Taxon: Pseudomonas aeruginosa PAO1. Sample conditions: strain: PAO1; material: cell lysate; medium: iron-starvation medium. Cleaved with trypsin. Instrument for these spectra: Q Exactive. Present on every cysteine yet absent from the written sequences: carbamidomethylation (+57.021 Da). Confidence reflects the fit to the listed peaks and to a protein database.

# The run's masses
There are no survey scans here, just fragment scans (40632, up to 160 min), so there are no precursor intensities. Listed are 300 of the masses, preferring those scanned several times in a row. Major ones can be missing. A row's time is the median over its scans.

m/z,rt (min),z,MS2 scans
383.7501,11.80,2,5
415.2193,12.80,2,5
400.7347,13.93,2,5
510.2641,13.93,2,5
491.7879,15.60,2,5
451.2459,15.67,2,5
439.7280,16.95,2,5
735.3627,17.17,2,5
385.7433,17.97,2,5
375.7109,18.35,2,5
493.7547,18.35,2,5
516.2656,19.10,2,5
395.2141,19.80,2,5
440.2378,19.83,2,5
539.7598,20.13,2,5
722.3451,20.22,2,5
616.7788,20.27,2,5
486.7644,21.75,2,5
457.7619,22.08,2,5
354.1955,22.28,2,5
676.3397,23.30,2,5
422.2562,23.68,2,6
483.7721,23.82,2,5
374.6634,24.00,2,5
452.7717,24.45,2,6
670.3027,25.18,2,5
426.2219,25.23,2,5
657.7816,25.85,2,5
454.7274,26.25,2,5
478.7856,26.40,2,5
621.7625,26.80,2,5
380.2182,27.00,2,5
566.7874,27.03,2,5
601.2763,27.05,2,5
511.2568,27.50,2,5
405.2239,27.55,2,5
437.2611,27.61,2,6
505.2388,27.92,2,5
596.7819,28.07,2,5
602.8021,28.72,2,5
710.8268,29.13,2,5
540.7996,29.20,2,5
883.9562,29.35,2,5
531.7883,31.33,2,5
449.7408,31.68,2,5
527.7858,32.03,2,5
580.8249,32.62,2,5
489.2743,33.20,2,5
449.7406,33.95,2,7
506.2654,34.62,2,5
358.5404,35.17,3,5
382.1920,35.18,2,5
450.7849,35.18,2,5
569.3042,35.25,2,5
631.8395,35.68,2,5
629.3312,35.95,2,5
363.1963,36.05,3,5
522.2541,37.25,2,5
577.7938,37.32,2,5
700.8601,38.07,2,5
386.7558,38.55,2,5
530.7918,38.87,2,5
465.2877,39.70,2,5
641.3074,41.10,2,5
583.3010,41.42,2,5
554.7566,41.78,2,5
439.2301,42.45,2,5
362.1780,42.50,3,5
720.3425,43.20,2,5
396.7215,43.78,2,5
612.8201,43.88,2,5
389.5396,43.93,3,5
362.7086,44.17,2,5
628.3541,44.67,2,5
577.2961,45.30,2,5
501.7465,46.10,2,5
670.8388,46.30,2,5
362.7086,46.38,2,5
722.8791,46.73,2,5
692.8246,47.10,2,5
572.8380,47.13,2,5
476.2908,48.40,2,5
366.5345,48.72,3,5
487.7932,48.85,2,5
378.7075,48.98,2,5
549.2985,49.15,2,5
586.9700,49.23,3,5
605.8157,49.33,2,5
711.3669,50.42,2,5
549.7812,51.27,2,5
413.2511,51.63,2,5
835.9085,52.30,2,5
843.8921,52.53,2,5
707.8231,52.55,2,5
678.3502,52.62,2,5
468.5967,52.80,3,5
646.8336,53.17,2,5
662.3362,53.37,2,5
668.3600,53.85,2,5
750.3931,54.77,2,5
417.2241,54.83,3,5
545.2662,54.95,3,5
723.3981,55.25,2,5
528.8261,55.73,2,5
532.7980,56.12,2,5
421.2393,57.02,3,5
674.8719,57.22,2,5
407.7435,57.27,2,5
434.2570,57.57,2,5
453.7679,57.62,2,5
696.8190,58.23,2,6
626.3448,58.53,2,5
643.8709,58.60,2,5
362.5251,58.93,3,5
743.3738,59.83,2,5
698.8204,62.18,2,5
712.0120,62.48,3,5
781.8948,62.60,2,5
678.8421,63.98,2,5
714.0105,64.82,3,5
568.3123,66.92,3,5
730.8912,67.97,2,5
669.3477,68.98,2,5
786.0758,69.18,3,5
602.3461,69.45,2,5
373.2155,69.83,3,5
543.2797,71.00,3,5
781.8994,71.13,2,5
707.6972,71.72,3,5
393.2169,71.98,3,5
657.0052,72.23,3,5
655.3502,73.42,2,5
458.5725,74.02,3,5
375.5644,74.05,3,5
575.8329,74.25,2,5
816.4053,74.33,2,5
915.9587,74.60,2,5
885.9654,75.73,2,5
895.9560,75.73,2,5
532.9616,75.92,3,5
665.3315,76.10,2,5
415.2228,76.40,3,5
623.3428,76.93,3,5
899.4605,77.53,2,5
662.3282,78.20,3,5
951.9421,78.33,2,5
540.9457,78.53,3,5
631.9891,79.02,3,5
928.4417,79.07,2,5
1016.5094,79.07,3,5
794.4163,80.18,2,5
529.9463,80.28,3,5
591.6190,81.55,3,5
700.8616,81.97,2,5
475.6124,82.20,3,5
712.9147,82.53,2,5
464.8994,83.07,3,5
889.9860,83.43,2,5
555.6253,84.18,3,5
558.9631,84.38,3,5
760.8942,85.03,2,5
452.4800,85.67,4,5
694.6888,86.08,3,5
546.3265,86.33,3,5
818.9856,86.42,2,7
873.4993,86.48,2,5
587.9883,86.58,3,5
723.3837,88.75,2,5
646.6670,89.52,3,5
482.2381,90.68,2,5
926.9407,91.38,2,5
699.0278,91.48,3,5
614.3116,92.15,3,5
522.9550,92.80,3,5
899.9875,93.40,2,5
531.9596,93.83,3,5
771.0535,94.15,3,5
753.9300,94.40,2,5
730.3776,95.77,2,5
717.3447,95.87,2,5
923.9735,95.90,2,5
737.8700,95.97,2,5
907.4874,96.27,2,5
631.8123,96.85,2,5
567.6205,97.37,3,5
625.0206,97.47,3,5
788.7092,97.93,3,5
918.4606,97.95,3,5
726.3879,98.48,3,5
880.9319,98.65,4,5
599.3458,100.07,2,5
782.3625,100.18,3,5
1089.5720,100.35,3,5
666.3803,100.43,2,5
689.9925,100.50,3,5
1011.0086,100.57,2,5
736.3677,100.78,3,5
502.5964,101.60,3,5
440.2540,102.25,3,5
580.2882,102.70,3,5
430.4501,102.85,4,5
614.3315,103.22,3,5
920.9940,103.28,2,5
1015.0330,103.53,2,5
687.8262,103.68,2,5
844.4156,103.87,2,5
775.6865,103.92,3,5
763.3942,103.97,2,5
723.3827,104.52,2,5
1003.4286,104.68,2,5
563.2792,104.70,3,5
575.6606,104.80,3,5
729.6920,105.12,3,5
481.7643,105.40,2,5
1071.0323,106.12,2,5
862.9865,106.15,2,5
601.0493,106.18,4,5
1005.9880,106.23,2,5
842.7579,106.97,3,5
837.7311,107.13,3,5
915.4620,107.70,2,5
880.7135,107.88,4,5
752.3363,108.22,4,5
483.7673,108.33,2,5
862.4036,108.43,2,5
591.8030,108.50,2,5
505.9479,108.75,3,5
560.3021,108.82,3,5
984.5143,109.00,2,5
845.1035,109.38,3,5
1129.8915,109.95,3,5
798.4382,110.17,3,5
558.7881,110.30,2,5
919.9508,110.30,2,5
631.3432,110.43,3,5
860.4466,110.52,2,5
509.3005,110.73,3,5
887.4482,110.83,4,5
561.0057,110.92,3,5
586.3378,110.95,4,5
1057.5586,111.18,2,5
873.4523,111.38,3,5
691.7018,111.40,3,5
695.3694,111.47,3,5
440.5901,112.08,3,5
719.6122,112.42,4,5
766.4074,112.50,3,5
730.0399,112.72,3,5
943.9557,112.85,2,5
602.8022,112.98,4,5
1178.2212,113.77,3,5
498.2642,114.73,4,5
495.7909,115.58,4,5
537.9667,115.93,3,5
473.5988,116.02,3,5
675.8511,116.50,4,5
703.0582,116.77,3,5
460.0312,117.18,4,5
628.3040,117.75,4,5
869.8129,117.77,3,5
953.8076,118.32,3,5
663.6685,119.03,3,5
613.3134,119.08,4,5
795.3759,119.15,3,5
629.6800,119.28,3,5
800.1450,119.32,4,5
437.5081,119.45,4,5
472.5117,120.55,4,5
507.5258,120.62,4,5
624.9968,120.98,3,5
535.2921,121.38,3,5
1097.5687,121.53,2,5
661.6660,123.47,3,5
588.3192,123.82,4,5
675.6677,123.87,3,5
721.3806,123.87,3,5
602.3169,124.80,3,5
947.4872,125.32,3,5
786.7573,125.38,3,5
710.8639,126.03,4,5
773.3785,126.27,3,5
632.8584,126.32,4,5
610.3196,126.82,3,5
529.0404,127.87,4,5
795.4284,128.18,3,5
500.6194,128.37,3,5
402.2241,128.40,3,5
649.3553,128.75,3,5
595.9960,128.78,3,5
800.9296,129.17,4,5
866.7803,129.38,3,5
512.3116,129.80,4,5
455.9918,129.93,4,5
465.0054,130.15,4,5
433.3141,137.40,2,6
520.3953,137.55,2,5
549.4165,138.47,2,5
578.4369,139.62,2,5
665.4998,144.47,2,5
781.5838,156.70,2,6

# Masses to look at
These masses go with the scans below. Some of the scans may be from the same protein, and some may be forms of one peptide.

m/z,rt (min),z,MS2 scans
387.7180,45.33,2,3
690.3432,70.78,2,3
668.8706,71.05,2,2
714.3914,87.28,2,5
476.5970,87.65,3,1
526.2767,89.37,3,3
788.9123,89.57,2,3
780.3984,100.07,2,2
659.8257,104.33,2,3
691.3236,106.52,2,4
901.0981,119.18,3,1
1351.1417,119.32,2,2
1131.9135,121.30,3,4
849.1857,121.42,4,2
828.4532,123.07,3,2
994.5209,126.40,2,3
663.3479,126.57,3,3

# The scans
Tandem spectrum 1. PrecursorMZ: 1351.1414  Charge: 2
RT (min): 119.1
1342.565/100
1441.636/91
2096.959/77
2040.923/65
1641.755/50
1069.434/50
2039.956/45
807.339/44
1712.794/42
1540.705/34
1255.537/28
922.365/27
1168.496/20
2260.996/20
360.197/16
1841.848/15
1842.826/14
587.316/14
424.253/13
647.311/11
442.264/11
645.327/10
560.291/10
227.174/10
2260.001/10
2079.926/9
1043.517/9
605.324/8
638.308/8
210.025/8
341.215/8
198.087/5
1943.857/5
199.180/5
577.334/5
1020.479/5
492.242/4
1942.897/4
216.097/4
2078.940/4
Peak identities: 198.087 int(NT-H2O), 199.180 a2, 216.097 int(NT), 227.174 b2, 341.215 b3, 360.197 y3, 424.253 b4-H2O, 442.264 b4, 492.242 int(LNTY), 577.334 a5, 587.316 b5-H2O, 605.324 b5, 645.327 b6-NH3, 647.311 y6, 807.339 y7, 922.365 y8, 1020.479 y19^2, 1043.517 b10-NH3, 1069.434 y9, 1168.496 y10, 1255.537 y11, 1342.565 y12, 1441.636 y13, 1540.705 y14, 1641.755 y15, 1712.794 y16, 1841.848 y17, 1942.897 y18, 2039.956 y19, 2078.940 y20-H2O, 2079.926 y20-NH3, 2096.959 y20, 2260.001 y21, 2260.996 y21 M+1
Proposed peptide: LLNTYGPTEATVVSSVFDCSAENAR
Estimated probability: 0.99
From: PvdJ (pvdJ, Q9I181)

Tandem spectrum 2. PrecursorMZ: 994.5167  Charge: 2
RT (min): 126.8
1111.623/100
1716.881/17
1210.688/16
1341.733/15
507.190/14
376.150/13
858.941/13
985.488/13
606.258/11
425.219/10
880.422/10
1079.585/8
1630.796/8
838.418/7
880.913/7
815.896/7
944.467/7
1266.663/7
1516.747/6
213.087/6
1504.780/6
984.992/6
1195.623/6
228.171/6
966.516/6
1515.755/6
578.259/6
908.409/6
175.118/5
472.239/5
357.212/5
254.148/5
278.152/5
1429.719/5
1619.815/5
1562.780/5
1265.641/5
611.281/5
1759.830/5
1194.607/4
Peak identities: 175.118 y1, 213.087 int(PD), 254.148 b3-H2O, 376.150 int(PDY), 507.190 int(PDYM), 606.258 int(PDYMV), 858.941 y14^2, 1111.623 y9, 1210.688 y10, 1341.733 y11, 1504.780 y12, 1619.815 y13, 1716.881 y14
Proposed peptide: ASLPDYMVPSHLLFLER
Estimated probability: 0.90
From: PvdJ (pvdJ, Q9I181)

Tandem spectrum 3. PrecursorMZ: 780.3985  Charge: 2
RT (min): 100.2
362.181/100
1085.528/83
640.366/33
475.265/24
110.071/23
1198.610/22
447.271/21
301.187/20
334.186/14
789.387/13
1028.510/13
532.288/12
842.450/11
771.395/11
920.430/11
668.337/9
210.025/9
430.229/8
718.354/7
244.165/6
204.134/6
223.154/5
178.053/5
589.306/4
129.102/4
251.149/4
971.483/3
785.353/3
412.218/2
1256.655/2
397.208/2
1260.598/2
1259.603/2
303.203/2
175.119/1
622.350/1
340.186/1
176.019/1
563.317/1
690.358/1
Peak identities: 110.071 immonium H, 129.102 y1-H2O, 223.154 int(IH-CO), 244.165 y2, 251.149 int(IH), 301.187 y3, 334.186 a3, 340.186 int(PLE), 362.181 b3, 397.208 int(PLEG), 412.218 y4-H2O, 430.229 y4, 447.271 a4, 475.265 b4, 532.288 b5, 589.306 b6, 622.350 y6-H2O, 640.366 y6, 668.337 y13^2, 690.358 a7, 718.354 b7, 789.387 b8, 842.450 y8, 920.430 b9, 971.483 y9, 1028.510 y10, 1085.528 y11, 1198.610 y12, 1259.603 b12, 1260.598 b12 M+1
Proposed peptide: [-17.0265]-QIHIGGEAMPLEGPK
Estimated probability: 0.99
From: PvdJ (pvdJ, Q9I181)

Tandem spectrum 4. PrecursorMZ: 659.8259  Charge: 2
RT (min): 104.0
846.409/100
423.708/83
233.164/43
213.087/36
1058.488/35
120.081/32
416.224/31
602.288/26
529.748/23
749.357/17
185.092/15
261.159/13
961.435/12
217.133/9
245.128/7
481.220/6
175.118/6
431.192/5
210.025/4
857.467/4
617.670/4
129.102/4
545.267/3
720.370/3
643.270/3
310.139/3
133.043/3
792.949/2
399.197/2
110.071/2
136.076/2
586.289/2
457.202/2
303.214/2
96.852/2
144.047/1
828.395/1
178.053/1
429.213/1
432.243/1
Peak identities: 120.081 immonium F, 175.118 y1, 185.092 int(PD-CO), 213.087 int(PD), 217.133 int(PF-CO), 233.164 a2, 245.128 int(PF), 261.159 b2, 310.139 int(PDP), 399.197 y4-NH3, 416.224 y4, 423.708 y8^2, 431.192 int(PFGE), 481.220 y9^2, 529.748 y10^2, 545.267 y5, 586.289 y11^2, 602.288 y6, 643.270 int(PDPFGE), 749.357 y7, 828.395 y8-H2O, 846.409 y8, 961.435 y9, 1058.488 y10
Proposed peptide: FLPDPFGEPGSR
Estimated probability: 0.99
From: PvdJ (pvdJ, Q9I181)

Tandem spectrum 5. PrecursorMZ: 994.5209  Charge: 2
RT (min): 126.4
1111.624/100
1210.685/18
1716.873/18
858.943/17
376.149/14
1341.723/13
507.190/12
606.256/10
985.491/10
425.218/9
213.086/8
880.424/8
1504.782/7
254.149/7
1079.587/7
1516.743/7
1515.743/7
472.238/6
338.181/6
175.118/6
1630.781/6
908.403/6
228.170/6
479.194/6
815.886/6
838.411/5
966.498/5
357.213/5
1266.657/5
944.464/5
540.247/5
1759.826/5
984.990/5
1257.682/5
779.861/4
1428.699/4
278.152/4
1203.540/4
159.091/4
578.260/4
Same precursor as scan 2 and at about the same time. Recurring here: that scan's y1, y9, y10, y11, y12, y14 and y14^2.
Peak identities: 175.118 y1, 213.086 int(PD), 254.149 b3-H2O, 338.181 int(SHL), 376.149 int(PDY), 507.190 int(PDYM), 606.256 int(PDYMV), 858.943 y14^2, 1111.624 y9, 1210.685 y10, 1341.723 y11, 1504.782 y12, 1716.873 y14
Proposed peptide: ASLPDYMVPSHLLFLER
Estimated probability: 0.90
From: PvdJ (pvdJ, Q9I181)

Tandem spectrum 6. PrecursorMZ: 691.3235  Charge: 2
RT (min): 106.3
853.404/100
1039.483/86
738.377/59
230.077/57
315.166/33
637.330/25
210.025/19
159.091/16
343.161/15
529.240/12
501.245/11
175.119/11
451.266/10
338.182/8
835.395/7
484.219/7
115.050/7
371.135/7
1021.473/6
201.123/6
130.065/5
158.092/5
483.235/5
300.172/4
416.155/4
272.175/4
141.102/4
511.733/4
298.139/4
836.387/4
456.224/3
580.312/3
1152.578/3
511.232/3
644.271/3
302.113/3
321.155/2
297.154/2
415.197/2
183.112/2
Peak identities: 115.050 b2, 158.092 y1-NH3, 159.091 immonium W, 175.119 y1, 230.077 b3, 272.175 int(LW-CO), 300.172 int(LW), 302.113 int(WD), 315.166 a4, 321.155 y2-NH3, 338.182 y2, 343.161 b4, 415.197 int(DLW), 451.266 y3, 501.245 a5, 511.232 b5-H2O, 511.733 y8-NH3^2, 529.240 b5, 580.312 y4, 637.330 y5, 644.271 b6, 738.377 y6, 835.395 y7-H2O, 853.404 y7, 1021.473 y8-H2O, 1039.483 y8, 1152.578 y9
Proposed peptide: GGDLWDTGELYR
Estimated probability: 0.99
From: PvdJ (pvdJ, Q9I181)

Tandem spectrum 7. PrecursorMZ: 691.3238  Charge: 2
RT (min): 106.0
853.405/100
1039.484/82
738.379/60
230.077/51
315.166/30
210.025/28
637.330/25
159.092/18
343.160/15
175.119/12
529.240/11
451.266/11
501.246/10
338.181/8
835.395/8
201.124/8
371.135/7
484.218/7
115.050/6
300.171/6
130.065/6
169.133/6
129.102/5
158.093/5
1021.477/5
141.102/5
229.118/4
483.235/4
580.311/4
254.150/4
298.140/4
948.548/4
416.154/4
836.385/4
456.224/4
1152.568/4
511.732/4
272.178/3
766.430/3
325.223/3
Same precursor as scan 6 and at about the same time. Recurring here: scan 6's y2, y3, y4, y5, y6, y7, y8 and y9.
Peak identities: 115.050 b2, 158.093 y1-NH3, 159.092 immonium W, 175.119 y1, 201.124 int(DL-CO), 229.118 int(DL), 230.077 b3, 272.178 int(LW-CO), 300.171 int(LW), 315.166 a4, 338.181 y2, 343.160 b4, 451.266 y3, 501.246 a5, 511.732 y8-NH3^2, 529.240 b5, 580.311 y4, 637.330 y5, 738.379 y6, 835.395 y7-H2O, 836.385 y7-NH3, 853.405 y7, 1021.477 y8-H2O, 1039.484 y8, 1152.568 y9
Proposed peptide: GGDLWDTGELYR
Estimated probability: 0.99
From: PvdJ (pvdJ, Q9I181)

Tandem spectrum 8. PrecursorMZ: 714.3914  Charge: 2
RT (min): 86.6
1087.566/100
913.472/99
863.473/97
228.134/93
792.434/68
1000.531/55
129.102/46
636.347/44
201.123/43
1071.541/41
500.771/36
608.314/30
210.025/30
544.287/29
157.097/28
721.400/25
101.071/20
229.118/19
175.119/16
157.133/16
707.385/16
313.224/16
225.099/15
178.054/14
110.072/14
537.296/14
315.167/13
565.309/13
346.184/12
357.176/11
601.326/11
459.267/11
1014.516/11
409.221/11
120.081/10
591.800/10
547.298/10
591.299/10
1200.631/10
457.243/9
Peak identities: 101.071 immonium Q, 110.072 immonium H, 120.081 immonium F, 129.102 a2, 157.097 b2, 175.119 y1, 201.123 int(IS), 225.099 int(SH), 228.134 b3, 409.221 y3, 500.771 y9^2, 544.287 y10^2, 547.298 b6-H2O, 565.309 b6, 608.314 y5, 636.347 b7, 707.385 b8, 721.400 y6, 792.434 y7, 863.473 y8, 1000.531 y9, 1087.566 y10
Proposed peptide: GVAISHAALAQFSR
Estimated probability: 0.99
From: PvdJ (pvdJ, Q9I181)

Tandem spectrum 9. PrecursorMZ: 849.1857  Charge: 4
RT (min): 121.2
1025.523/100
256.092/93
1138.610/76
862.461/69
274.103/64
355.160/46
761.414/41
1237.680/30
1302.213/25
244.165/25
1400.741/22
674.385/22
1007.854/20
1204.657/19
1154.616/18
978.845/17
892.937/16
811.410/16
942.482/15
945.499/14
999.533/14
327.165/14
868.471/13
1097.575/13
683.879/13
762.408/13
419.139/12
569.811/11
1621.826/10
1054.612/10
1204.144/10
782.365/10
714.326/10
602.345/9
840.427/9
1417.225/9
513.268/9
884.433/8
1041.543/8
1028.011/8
Peak identities: 244.165 y2, 256.092 b3-H2O, 274.103 b3, 355.160 b4-H2O, 419.139 int(STDD), 513.268 y10^2, 569.811 y11^2, 674.385 y7, 761.414 y8, 862.461 y9, 868.471 y24^3, 978.845 y27^3, 1007.854 y28^3, 1025.523 y10, 1138.610 y11, 1154.616 y21^2, 1204.144 y22^2, 1237.680 y12, 1302.213 y24^2, 1400.741 y13, 1417.225 y26^2
Proposed peptide: DASVSTDDPVVNLRPENLAYVIYTSGSTGKPK
Estimated probability: 0.90
From: PvdJ (pvdJ, Q9I181)

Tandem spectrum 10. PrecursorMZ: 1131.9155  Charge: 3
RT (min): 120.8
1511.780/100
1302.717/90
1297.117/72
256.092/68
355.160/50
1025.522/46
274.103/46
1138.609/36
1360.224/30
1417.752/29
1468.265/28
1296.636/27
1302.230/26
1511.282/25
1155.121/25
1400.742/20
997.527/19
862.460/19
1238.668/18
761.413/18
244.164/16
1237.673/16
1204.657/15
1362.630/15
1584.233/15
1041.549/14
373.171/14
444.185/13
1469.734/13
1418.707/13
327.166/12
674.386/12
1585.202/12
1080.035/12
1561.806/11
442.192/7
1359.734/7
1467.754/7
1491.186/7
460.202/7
The same neutral mass as scan 9, at another charge and at about the same time. Shared peaks include scan 9's y2, y7, y8, y9, y10, y11, y12 and y13.
Peak identities: 244.164 y2, 256.092 b3-H2O, 274.103 b3, 355.160 b4-H2O, 373.171 b4, 442.192 b5-H2O, 460.202 b5, 674.386 y7, 761.413 y8, 862.460 y9, 1025.522 y10, 1138.609 y11, 1237.673 y12, 1238.668 y12 M+1, 1359.734 y25^2, 1400.742 y13, 1467.754 y27^2, 1469.734 b14, 1511.282 y28^2
Proposed peptide: DASVSTDDPVVNLRPENLAYVIYTSGSTGKPK
Estimated probability: 0.90
From: PvdJ (pvdJ, Q9I181)

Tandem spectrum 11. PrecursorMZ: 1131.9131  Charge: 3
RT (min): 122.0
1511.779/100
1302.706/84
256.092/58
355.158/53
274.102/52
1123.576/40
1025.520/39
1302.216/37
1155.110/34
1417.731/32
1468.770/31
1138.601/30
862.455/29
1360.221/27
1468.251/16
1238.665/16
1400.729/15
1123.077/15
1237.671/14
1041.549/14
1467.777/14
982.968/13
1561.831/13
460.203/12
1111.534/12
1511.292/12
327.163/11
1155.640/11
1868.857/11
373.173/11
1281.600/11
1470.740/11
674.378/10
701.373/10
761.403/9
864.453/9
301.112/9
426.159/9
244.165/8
Same neutral mass as scan 9, in a different charge state. Shared peaks include scan 9's y7, y8, y9, y10, y11, y12, y13 and y24^2.
Peak identities: 244.165 y2, 256.092 b3-H2O, 274.102 b3, 355.158 b4-H2O, 373.173 b4, 460.203 b5, 674.378 y7, 761.403 y8, 862.455 y9, 1025.520 y10, 1138.601 y11, 1237.671 y12, 1238.665 y12 M+1, 1302.216 y24^2, 1400.729 y13, 1467.777 y27^2, 1511.292 y28^2
Proposed peptide: DASVSTDDPVVNLRPENLAYVIYTSGSTGKPK
Estimated probability: 0.90
From: PvdJ (pvdJ, Q9I181)

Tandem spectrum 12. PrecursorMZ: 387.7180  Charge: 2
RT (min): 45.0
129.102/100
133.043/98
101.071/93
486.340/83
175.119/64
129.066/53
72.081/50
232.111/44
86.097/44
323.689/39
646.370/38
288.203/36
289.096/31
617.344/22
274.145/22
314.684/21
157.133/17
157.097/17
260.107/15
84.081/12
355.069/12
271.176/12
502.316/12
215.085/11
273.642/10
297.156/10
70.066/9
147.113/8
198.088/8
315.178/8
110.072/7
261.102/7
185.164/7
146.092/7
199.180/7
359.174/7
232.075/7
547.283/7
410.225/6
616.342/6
Peak identities: 72.081 immonium V, 86.097 immonium L/I, 101.071 a2, 129.066 b2, 133.043 immonium C(cam), 175.119 y1, 232.075 int(AC), 232.111 int(CV-CO), 260.107 int(CV), 261.102 a3, 271.176 y2-NH3, 288.203 y2, 289.096 b3, 315.178 y5-NH3^2, 323.689 y5^2, 359.174 int(CVV), 486.340 y4, 646.370 y5
Proposed peptide: GACVVLR
Estimated probability: 0.85
From: PvdJ (pvdJ, Q9I181)

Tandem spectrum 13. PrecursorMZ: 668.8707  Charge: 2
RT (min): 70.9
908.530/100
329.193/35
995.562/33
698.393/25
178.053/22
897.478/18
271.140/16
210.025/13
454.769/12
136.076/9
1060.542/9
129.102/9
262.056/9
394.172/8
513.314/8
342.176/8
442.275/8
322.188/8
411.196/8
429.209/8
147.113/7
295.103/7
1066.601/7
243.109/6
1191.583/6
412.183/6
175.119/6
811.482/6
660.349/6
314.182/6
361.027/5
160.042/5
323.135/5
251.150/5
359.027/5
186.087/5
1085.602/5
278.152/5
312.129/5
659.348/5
Peak identities: 129.102 a2, 175.119 y1, 186.087 int(NA), 243.109 int(GNA), 271.140 b3, 314.182 a4, 329.193 y3, 342.176 b4, 411.196 b5-H2O, 412.183 b5-NH3, 429.209 b5, 442.275 y4, 454.769 y9^2, 513.314 y5, 698.393 y7, 811.482 y8, 908.530 y9, 995.562 y10, 1066.601 y11
Proposed peptide: VGNASPIGQALPGR
Estimated probability: 0.99
From: PvdJ (pvdJ, Q9I181)

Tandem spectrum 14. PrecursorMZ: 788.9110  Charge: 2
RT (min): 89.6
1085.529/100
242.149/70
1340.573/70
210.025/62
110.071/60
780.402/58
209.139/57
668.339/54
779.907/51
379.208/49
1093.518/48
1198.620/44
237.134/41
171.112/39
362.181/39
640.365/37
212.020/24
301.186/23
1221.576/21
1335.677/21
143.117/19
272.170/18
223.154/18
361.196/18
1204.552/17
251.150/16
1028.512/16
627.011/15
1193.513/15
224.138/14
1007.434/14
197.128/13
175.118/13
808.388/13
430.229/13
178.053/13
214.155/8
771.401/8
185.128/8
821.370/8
Against scan 3, the neutral mass is about 17.02 Da heavier. Recurring here: scan 3's y3, y4, y6, y10, y11, y12 and y13^2. Moved by the same mass: that scan's b3 to 379.208.
Peak identities: 110.071 immonium H, 143.117 int(IG-CO), 171.112 int(IG), 214.155 a2, 223.154 int(IH-CO), 224.138 b2-H2O, 242.149 b2, 251.150 int(IH), 301.186 y3, 361.196 b3-H2O, 362.181 b3-NH3, 379.208 b3, 430.229 y4, 640.365 y6, 668.339 y13^2, 771.401 y7, 779.907 parent-H2O^2, 780.402 parent-NH3^2, 1028.512 y10, 1085.529 y11, 1198.620 y12, 1335.677 y13
Proposed peptide: QIHIGGEAMPLEGPK
Estimated probability: 0.99
From: PvdJ (pvdJ, Q9I181)

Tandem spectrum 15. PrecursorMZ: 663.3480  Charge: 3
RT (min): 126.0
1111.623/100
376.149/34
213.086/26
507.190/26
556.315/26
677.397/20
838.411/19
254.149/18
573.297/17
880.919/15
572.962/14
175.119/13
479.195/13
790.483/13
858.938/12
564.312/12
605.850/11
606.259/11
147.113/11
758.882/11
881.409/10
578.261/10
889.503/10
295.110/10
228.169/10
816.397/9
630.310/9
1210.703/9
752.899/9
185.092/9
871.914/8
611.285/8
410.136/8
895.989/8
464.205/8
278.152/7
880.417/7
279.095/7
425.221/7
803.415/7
Same neutral mass as scan 2, at another charge. Recurring here: scan 2's y1, y9 and y14^2.
Peak identities: 175.119 y1, 185.092 int(PS), 213.086 int(PD), 254.149 b3-H2O, 279.095 int(DY), 295.110 int(YM), 376.149 int(PDY), 410.136 int(DYM), 507.190 int(PDYM), 556.315 y9^2, 564.312 y4, 572.962 y14^3, 573.297 y14^3 M+1, 605.850 y10^2, 606.259 int(PDYMV), 677.397 y5, 752.899 y12^2, 790.483 y6, 858.938 y14^2, 1111.623 y9
Proposed peptide: ASLPDYMVPSHLLFLER
Estimated probability: 0.99
From: PvdJ (pvdJ, Q9I181)

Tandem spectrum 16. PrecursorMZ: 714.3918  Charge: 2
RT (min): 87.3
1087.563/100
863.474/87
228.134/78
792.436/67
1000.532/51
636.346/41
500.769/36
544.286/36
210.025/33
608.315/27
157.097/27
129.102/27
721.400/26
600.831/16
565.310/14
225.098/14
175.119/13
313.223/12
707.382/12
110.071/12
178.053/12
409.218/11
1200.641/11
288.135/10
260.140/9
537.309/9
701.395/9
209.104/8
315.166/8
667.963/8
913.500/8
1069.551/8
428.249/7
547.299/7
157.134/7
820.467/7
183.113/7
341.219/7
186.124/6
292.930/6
The same precursor as scan 8. Shared peaks include scan 8's y5, y6, y7, y8, y9, y9^2, y10 and y10^2.
Peak identities: 110.071 immonium H, 129.102 a2, 157.097 b2, 175.119 y1, 209.104 int(HA), 225.098 int(SH), 228.134 b3, 313.223 a4, 341.219 b4, 409.218 y3, 428.249 b5, 500.769 y9^2, 544.286 y10^2, 547.299 b6-H2O, 565.310 b6, 600.831 y11^2, 608.315 y5, 636.346 b7, 707.382 b8, 721.400 y6, 792.436 y7, 820.467 b9, 863.474 y8, 1000.532 y9, 1069.551 y10-H2O, 1087.563 y10, 1200.641 y11
Proposed peptide: GVAISHAALAQFSR
Estimated probability: 0.99
From: PvdJ (pvdJ, Q9I181)

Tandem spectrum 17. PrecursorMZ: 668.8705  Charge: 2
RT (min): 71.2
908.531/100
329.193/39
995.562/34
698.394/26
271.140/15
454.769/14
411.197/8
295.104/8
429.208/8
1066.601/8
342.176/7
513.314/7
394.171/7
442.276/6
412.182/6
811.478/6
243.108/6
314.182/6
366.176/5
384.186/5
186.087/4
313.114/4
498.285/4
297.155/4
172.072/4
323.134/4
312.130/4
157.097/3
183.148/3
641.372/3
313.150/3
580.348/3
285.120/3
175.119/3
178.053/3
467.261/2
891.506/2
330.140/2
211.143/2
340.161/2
The same precursor as scan 13 and at about the same time. Shared peaks include that scan's y4, y5, y7, y8, y9, y9^2, y10 and y11.
Peak identities: 157.097 b2, 172.072 int(GN), 175.119 y1, 183.148 int(PI-CO), 186.087 int(NA), 211.143 int(PI), 243.108 int(GNA), 271.140 b3, 314.182 a4, 329.193 y3, 330.140 int(GNAS), 342.176 b4, 411.197 b5-H2O, 412.182 b5-NH3, 429.208 b5, 442.276 y4, 454.769 y9^2, 467.261 int(PIGQA), 498.285 y10^2, 513.314 y5, 580.348 int(PIGQAL), 641.372 y6, 698.394 y7, 811.478 y8, 891.506 y9-NH3, 908.531 y9, 995.562 y10, 1066.601 y11
Proposed peptide: VGNASPIGQALPGR
Estimated probability: 0.99
From: PvdJ (pvdJ, Q9I181)

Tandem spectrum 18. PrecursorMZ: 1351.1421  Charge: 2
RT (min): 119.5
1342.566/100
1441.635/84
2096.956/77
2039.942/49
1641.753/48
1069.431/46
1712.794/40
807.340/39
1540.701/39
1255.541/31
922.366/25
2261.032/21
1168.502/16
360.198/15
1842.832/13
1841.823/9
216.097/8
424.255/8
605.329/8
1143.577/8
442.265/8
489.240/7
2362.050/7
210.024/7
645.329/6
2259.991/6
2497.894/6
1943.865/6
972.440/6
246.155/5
Same precursor as scan 1 and at about the same time. The peaks in common include that scan's y12, y13, y14, y15, y16, y17, y19 and y20.
Peak identities: 216.097 int(NT), 246.155 y2, 360.198 y3, 424.255 b4-H2O, 442.265 b4, 489.240 y4, 605.329 b5, 645.329 b6-NH3, 807.340 y7, 922.366 y8, 1069.431 y9, 1168.502 y10, 1255.541 y11, 1342.566 y12, 1441.635 y13, 1540.701 y14, 1641.753 y15, 1712.794 y16, 1841.823 y17, 1842.832 y17 M+1, 2039.942 y19, 2096.956 y20
Proposed peptide: LLNTYGPTEATVVSSVFDCSAENAR
Estimated probability: 0.99
From: PvdJ (pvdJ, Q9I181)

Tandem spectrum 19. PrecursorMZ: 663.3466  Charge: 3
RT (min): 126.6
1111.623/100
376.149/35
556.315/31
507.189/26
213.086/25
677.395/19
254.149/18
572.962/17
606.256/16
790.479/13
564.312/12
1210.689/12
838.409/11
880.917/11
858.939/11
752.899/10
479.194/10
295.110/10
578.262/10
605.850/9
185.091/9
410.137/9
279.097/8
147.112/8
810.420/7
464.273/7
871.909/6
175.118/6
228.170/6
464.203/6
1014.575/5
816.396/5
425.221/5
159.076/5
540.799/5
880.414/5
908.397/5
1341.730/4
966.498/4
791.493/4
Same neutral mass as scan 2, at another charge and at about the same time. Recurring here: scan 2's y1, y9, y10, y11 and y14^2.
Peak identities: 159.076 b2, 175.118 y1, 185.091 int(PS), 213.086 int(PD), 254.149 b3-H2O, 279.097 int(DY), 295.110 int(YM), 376.149 int(PDY), 410.137 int(DYM), 464.273 y7^2, 507.189 int(PDYM), 556.315 y9^2, 564.312 y4, 572.962 y14^3, 605.850 y10^2, 606.256 int(PDYMV), 677.395 y5, 752.899 y12^2, 790.479 y6, 810.420 y13^2, 858.939 y14^2, 1014.575 y8, 1111.623 y9, 1210.689 y10, 1341.730 y11
Proposed peptide: ASLPDYMVPSHLLFLER
Estimated probability: 0.99
From: PvdJ (pvdJ, Q9I181)

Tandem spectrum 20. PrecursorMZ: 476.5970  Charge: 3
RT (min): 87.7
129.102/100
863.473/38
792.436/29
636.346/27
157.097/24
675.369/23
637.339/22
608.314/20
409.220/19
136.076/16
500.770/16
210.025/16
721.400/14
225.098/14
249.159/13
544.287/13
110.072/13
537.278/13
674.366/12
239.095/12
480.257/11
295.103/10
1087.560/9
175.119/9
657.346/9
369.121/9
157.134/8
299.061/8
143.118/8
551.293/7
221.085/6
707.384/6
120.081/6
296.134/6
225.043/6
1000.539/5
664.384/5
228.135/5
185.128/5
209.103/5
Same neutral mass as scan 16, at another charge and at about the same time. Recurring here: scan 16's y5, y6, y7, y8, y9, y9^2, y10 and y10^2.
Peak identities: 110.072 immonium H, 120.081 immonium F, 129.102 a2, 157.097 b2, 157.134 int(AI-CO), 175.119 y1, 185.128 int(AI), 209.103 int(HA), 225.098 int(SH), 228.135 b3, 296.134 int(SHA), 409.220 y3, 500.770 y9^2, 537.278 y4, 544.287 y10^2, 608.314 y5, 636.346 b7, 707.384 b8, 721.400 y6, 792.436 y7, 863.473 y8, 1000.539 y9, 1087.560 y10
Proposed peptide: GVAISHAALAQFSR
Estimated probability: 0.99
From: PvdJ (pvdJ, Q9I181)

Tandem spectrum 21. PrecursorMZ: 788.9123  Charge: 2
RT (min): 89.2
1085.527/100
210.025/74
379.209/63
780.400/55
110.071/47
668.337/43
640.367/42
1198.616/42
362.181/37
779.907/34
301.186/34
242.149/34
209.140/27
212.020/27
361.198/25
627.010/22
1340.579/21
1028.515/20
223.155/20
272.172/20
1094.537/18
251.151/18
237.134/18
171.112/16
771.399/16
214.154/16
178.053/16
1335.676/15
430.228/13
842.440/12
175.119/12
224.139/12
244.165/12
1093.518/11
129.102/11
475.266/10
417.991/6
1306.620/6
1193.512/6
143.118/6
The same precursor as scan 14 and at about the same time. The peaks in common include scan 14's y4, y6, y7, y10, y11, y12, y13 and y13^2.
Peak identities: 110.071 immonium H, 129.102 y1-H2O, 143.118 int(IG-CO), 171.112 int(IG), 214.154 a2, 223.155 int(IH-CO), 224.139 b2-H2O, 242.149 b2, 244.165 y2, 251.151 int(IH), 301.186 y3, 361.198 b3-H2O, 362.181 b3-NH3, 379.209 b3, 430.228 y4, 475.266 b4-NH3, 640.367 y6, 668.337 y13^2, 771.399 y7, 779.907 parent-H2O^2, 780.400 parent-NH3^2, 842.440 y8, 1028.515 y10, 1085.527 y11, 1198.616 y12, 1335.676 y13
Proposed peptide: QIHIGGEAMPLEGPK
Estimated probability: 0.99
From: PvdJ (pvdJ, Q9I181)

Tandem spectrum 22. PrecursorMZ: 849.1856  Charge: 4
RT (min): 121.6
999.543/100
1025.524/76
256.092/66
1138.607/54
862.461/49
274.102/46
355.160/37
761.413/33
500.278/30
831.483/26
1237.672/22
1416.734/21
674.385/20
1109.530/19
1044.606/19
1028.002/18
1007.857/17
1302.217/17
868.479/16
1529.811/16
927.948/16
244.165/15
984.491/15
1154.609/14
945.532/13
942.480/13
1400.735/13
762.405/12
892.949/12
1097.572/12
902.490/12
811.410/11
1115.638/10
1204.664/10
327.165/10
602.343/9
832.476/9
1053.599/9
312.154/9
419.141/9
The same precursor as scan 9 and at about the same time. Shared peaks include that scan's y10, y11, y12, y13, y21^2, y24^2, y24^3 and y28^3.
Peak identities: 244.165 y2, 256.092 b3-H2O, 274.102 b3, 312.154 int(DPV), 355.160 b4-H2O, 419.141 int(STDD), 674.385 y7, 761.413 y8, 862.461 y9, 868.479 y24^3, 1007.857 y28^3, 1025.524 y10, 1138.607 y11, 1154.609 y21^2, 1237.672 y12, 1302.217 y24^2, 1400.735 y13
Proposed peptide: DASVSTDDPVVNLRPENLAYVIYTSGSTGKPK
Estimated probability: 0.90
From: PvdJ (pvdJ, Q9I181)

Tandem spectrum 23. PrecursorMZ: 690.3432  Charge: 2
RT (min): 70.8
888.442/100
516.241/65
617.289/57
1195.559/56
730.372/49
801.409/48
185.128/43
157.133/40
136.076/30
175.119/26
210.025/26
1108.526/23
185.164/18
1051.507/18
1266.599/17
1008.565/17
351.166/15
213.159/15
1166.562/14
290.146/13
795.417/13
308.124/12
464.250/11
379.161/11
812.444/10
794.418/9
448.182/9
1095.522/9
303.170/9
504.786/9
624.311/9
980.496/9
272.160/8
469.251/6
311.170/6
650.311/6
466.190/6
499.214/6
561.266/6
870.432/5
Peak identities: 136.076 immonium Y, 157.133 a2, 175.119 y1, 185.128 b2, 272.160 b3, 290.146 y2, 308.124 int(SGY), 311.170 b4-H2O, 379.161 int(ASGY), 499.214 y4-NH3, 516.241 y4, 561.266 b6-H2O, 617.289 y5, 650.311 b7, 730.372 y6, 801.409 y7, 870.432 y8-H2O, 888.442 y8, 1051.507 y9, 1108.526 y10, 1195.559 y11, 1266.599 y12
Proposed peptide: IASGYSALTPEDR
Estimated probability: 0.99
From: PvdJ (pvdJ, Q9I181)

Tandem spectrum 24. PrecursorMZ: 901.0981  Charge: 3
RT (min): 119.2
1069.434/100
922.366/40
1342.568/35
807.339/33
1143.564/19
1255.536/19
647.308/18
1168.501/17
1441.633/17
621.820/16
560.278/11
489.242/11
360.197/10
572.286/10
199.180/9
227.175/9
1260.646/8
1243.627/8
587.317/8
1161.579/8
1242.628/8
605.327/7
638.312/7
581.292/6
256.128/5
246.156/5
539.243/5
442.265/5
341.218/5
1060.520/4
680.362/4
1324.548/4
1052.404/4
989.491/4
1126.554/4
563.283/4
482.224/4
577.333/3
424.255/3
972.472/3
The same neutral mass as scan 18, in a different charge state and at about the same time. Shared peaks include scan 18's y4, y7, y8, y9, y10, y11, y12 and y13.
Peak identities: 199.180 a2, 227.175 b2, 246.156 y2, 256.128 int(GPT), 341.218 b3, 360.197 y3, 424.255 b4-H2O, 442.265 b4, 489.242 y4, 560.278 y5, 577.333 a5, 587.317 b5-H2O, 605.327 b5, 647.308 y6, 807.339 y7, 922.366 y8, 972.472 b9-NH3, 989.491 b9, 1052.404 y9-NH3, 1060.520 b10, 1069.434 y9, 1143.564 b11-H2O, 1161.579 b11, 1168.501 y10, 1242.628 b12-H2O, 1243.627 b12-NH3, 1255.536 y11, 1260.646 b12, 1324.548 y12-H2O, 1342.568 y12, 1441.633 y13
Proposed peptide: LLNTYGPTEATVVSSVFDCSAENAR
Estimated probability: 0.99
From: PvdJ (pvdJ, Q9I181)

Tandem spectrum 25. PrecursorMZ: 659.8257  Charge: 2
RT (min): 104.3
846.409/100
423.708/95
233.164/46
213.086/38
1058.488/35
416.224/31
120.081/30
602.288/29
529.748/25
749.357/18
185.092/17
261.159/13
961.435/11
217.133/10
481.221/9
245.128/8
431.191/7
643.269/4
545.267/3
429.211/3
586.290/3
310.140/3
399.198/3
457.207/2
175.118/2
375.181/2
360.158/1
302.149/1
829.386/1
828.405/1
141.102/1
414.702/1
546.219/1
The same precursor as scan 4 and at about the same time. The peaks in common include scan 4's y7, y8, y8^2, y9, y9^2, y10, y10^2 and y11^2.
Peak identities: 120.081 immonium F, 175.118 y1, 185.092 int(PD-CO), 213.086 int(PD), 217.133 int(PF-CO), 233.164 a2, 245.128 int(PF), 261.159 b2, 302.149 y3-NH3, 310.140 int(PDP), 375.181 y7^2, 399.198 y4-NH3, 414.702 y8-H2O^2, 416.224 y4, 423.708 y8^2, 431.191 int(PFGE), 457.207 int(PDPF), 481.221 y9^2, 529.748 y10^2, 545.267 y5, 586.290 y11^2, 602.288 y6, 643.269 int(PDPFGE), 749.357 y7, 828.405 y8-H2O, 829.386 y8-NH3, 846.409 y8, 961.435 y9, 1058.488 y10
Proposed peptide: FLPDPFGEPGSR
Estimated probability: 0.99
From: PvdJ (pvdJ, Q9I181)

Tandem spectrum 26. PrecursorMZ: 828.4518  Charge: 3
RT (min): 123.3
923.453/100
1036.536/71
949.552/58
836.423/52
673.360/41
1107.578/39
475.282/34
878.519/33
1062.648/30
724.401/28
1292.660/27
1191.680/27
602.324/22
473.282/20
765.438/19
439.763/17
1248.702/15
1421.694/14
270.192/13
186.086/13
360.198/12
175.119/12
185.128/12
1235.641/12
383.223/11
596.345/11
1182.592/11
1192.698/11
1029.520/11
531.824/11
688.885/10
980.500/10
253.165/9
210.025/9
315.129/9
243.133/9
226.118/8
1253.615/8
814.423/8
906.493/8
Peak identities: 175.119 y1, 185.128 int(AL), 186.086 int(GQ), 226.118 int(PQ), 243.133 int(LE), 253.165 b2-NH3, 270.192 b2, 315.129 int(EGQ), 360.198 y3, 383.223 b7^2, 439.763 b8^2, 473.282 y4, 475.282 b9^2, 531.824 b10^2, 596.345 b11^2, 602.324 y5, 673.360 y6, 688.885 b13^2, 724.401 b14^2, 765.438 b7, 836.423 y7, 878.519 b8, 923.453 y8, 949.552 b9, 1036.536 y9, 1062.648 b10, 1107.578 y10, 1191.680 b11, 1235.641 y11, 1248.702 b12, 1292.660 y12, 1421.694 y13
Proposed peptide: LRPQAQALALEGQALSYAELNAR
Estimated probability: 0.99
From: PvdJ (pvdJ, Q9I181)

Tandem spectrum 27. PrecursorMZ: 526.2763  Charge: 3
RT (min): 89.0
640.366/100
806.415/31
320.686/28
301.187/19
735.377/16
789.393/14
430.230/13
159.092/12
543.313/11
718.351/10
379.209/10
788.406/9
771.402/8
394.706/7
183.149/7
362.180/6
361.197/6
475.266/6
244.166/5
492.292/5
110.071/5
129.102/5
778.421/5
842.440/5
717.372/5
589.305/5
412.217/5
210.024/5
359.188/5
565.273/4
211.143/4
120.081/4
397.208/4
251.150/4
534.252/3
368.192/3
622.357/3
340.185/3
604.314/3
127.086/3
The same neutral mass as scan 14, in a different charge state. The peaks in common include scan 14's b3, y3, y4, y6 and y7.
Peak identities: 110.071 immonium H, 129.102 y1-H2O, 183.149 int(PL-CO), 211.143 int(PL), 244.166 y2, 251.150 int(IH), 301.187 y3, 320.686 y6^2, 340.185 int(PLE), 359.188 b7-H2O^2, 361.197 b3-H2O, 362.180 b3-NH3, 368.192 b7^2, 379.209 b3, 394.706 b8-H2O^2, 397.208 int(PLEG), 412.217 y4-H2O, 430.230 y4, 475.266 b4-NH3, 492.292 b4, 543.313 y5, 589.305 b6-NH3, 622.357 y6-H2O, 640.366 y6, 717.372 b7-H2O, 718.351 b7-NH3, 735.377 b7, 771.402 y7, 778.421 a8, 788.406 b8-H2O, 789.393 b8-NH3, 806.415 b8, 842.440 y8
Proposed peptide: QIHIGGEAMPLEGPK
Estimated probability: 0.99
From: PvdJ (pvdJ, Q9I181)

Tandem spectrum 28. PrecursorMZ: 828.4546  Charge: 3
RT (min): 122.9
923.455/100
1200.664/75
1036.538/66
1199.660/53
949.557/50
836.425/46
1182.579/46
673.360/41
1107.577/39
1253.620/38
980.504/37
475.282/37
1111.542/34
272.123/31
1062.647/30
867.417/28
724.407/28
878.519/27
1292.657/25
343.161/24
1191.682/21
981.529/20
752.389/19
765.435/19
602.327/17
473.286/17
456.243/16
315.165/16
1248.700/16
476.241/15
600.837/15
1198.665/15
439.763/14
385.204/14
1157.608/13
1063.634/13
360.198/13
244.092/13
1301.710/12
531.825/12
Same precursor as scan 26 and at about the same time. The peaks in common include scan 26's y4, y5, y6, y7, y8, y9, y10 and y12.
Peak identities: 360.198 y3, 439.763 b8^2, 473.286 y4, 475.282 b9^2, 531.825 b10^2, 602.327 y5, 673.360 y6, 724.407 b14^2, 765.435 b7, 836.425 y7, 878.519 b8, 923.455 y8, 949.557 b9, 1036.538 y9, 1062.647 b10, 1107.577 y10, 1191.682 b11, 1248.700 b12, 1292.657 y12
Proposed peptide: LRPQAQALALEGQALSYAELNAR
Estimated probability: 0.99
From: PvdJ (pvdJ, Q9I181)

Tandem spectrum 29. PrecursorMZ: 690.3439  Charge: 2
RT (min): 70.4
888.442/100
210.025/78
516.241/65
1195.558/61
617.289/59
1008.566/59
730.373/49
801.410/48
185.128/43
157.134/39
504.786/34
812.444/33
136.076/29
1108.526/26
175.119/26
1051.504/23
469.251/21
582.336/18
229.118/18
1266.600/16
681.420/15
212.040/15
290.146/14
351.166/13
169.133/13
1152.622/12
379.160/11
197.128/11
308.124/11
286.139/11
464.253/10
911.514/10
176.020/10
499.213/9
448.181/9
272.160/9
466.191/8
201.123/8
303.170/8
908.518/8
Same precursor as scan 23 and at about the same time. Recurring here: scan 23's y5, y6, y7, y8, y9, y10, y11 and y12.
Peak identities: 136.076 immonium Y, 157.134 a2, 175.119 y1, 185.128 b2, 272.160 b3, 290.146 y2, 308.124 int(SGY), 379.160 int(ASGY), 499.213 y4-NH3, 516.241 y4, 617.289 y5, 730.373 y6, 801.410 y7, 888.442 y8, 1051.504 y9, 1108.526 y10, 1195.558 y11, 1266.600 y12
Proposed peptide: IASGYSALTPEDR
Estimated probability: 0.99
From: PvdJ (pvdJ, Q9I181)
Likely interfering peptide: LDGSPVMVIGHQK [z=2] - 229.118 b2, 286.139 b3, 469.251 y4, 582.336 y5, 812.444 y7, 911.514 y8, 1008.566 y9, 1152.622 y11

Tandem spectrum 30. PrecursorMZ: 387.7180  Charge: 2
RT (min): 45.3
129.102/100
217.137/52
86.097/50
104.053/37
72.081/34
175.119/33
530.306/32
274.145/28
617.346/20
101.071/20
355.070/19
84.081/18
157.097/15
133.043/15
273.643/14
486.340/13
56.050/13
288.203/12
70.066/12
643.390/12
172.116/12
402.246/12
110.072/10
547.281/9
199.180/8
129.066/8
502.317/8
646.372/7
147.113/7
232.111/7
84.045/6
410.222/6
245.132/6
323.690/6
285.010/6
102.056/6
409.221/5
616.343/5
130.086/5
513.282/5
Same precursor as scan 12 and at about the same time. The peaks in common include that scan's b2, y1, y2, y4, y5 and y5^2.
Peak identities: 72.081 immonium V, 86.097 immonium L/I, 101.071 a2, 129.066 b2, 133.043 immonium C(cam), 175.119 y1, 288.203 y2, 323.690 y5^2, 486.340 y4, 646.372 y5
Proposed peptide: GACVVLR
Estimated probability: 0.90
From: PvdJ (pvdJ, Q9I181)

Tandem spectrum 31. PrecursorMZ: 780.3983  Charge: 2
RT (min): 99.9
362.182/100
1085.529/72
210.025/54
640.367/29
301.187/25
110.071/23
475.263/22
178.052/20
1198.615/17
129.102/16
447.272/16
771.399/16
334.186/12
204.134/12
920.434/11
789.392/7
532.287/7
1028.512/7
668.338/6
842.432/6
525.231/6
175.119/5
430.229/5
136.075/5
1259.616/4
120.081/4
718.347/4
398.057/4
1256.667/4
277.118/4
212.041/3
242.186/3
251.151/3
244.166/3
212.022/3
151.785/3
The same precursor as scan 3 and at about the same time. Recurring here: scan 3's y3, y4, y6, y8, y10, y11, y12 and y13^2.
Peak identities: 110.071 immonium H, 129.102 y1-H2O, 244.166 y2, 251.151 int(IH), 301.187 y3, 334.186 a3, 362.182 b3, 430.229 y4, 447.272 a4, 475.263 b4, 532.287 b5, 640.367 y6, 668.338 y13^2, 718.347 b7, 771.399 y7, 789.392 b8, 842.432 y8, 920.434 b9, 1028.512 y10, 1085.529 y11, 1198.615 y12, 1259.616 b12
Proposed peptide: [-17.0265]-QIHIGGEAMPLEGPK
Estimated probability: 0.99
From: PvdJ (pvdJ, Q9I181)

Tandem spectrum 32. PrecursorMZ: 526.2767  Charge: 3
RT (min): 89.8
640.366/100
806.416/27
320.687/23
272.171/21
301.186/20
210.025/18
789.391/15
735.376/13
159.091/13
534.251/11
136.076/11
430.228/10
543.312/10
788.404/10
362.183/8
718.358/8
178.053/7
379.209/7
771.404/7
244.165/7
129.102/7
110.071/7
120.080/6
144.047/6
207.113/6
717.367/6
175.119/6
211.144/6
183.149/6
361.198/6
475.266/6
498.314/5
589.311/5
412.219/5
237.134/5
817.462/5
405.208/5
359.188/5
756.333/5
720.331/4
The same neutral mass as scan 14, in a different charge state and at about the same time. Shared peaks include scan 14's b3, y3, y4, y6 and y7.
Peak identities: 110.071 immonium H, 129.102 y1-H2O, 183.149 int(PL-CO), 211.144 int(PL), 244.165 y2, 301.186 y3, 320.687 y6^2, 359.188 b7-H2O^2, 361.198 b3-H2O, 362.183 b3-NH3, 379.209 b3, 412.219 y4-H2O, 430.228 y4, 475.266 b4-NH3, 543.312 y5, 589.311 b6-NH3, 640.366 y6, 717.367 b7-H2O, 735.376 b7, 771.404 y7, 788.404 b8-H2O, 789.391 b8-NH3, 806.416 b8
Proposed peptide: QIHIGGEAMPLEGPK
Estimated probability: 0.99
From: PvdJ (pvdJ, Q9I181)

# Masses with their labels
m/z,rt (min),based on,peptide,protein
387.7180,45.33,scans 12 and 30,GACVVLR,pvdJ
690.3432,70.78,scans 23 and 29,IASGYSALTPEDR,pvdJ
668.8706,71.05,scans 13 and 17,VGNASPIGQALPGR,pvdJ
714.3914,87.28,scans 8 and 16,GVAISHAALAQFSR,pvdJ
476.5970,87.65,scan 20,GVAISHAALAQFSR,pvdJ
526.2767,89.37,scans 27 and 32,QIHIGGEAMPLEGPK,pvdJ
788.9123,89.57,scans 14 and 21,QIHIGGEAMPLEGPK,pvdJ
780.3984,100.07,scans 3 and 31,[-17.0265]-QIHIGGEAMPLEGPK,pvdJ
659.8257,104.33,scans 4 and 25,FLPDPFGEPGSR,pvdJ
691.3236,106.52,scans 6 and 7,GGDLWDTGELYR,pvdJ
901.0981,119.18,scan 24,LLNTYGPTEATVVSSVFDCSAENAR,pvdJ
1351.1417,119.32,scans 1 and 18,LLNTYGPTEATVVSSVFDCSAENAR,pvdJ
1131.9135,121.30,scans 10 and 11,DASVSTDDPVVNLRPENLAYVIYTSGSTGKPK,pvdJ
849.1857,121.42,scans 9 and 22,DASVSTDDPVVNLRPENLAYVIYTSGSTGKPK,pvdJ
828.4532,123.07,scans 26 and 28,LRPQAQALALEGQALSYAELNAR,pvdJ
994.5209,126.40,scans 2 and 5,ASLPDYMVPSHLLFLER,pvdJ
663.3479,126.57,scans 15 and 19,ASLPDYMVPSHLLFLER,pvdJ

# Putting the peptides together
- Scans 1, 2, 3, 4, 5, 6, 7, 8, 9, 10, 11, 12, 13, 14, 15, 16, 17, 18, 19, 20, 21, 22, 23, 24, 25, 26, 27, 28, 29, 30, 31 and 32: 11 peptides of PvdJ (pvdJ, Q9I181). These scans cover residues 487-509, 603-661, 684-702, 739-753, 765-803, 846-857 and 945-961 of its 2157 residues.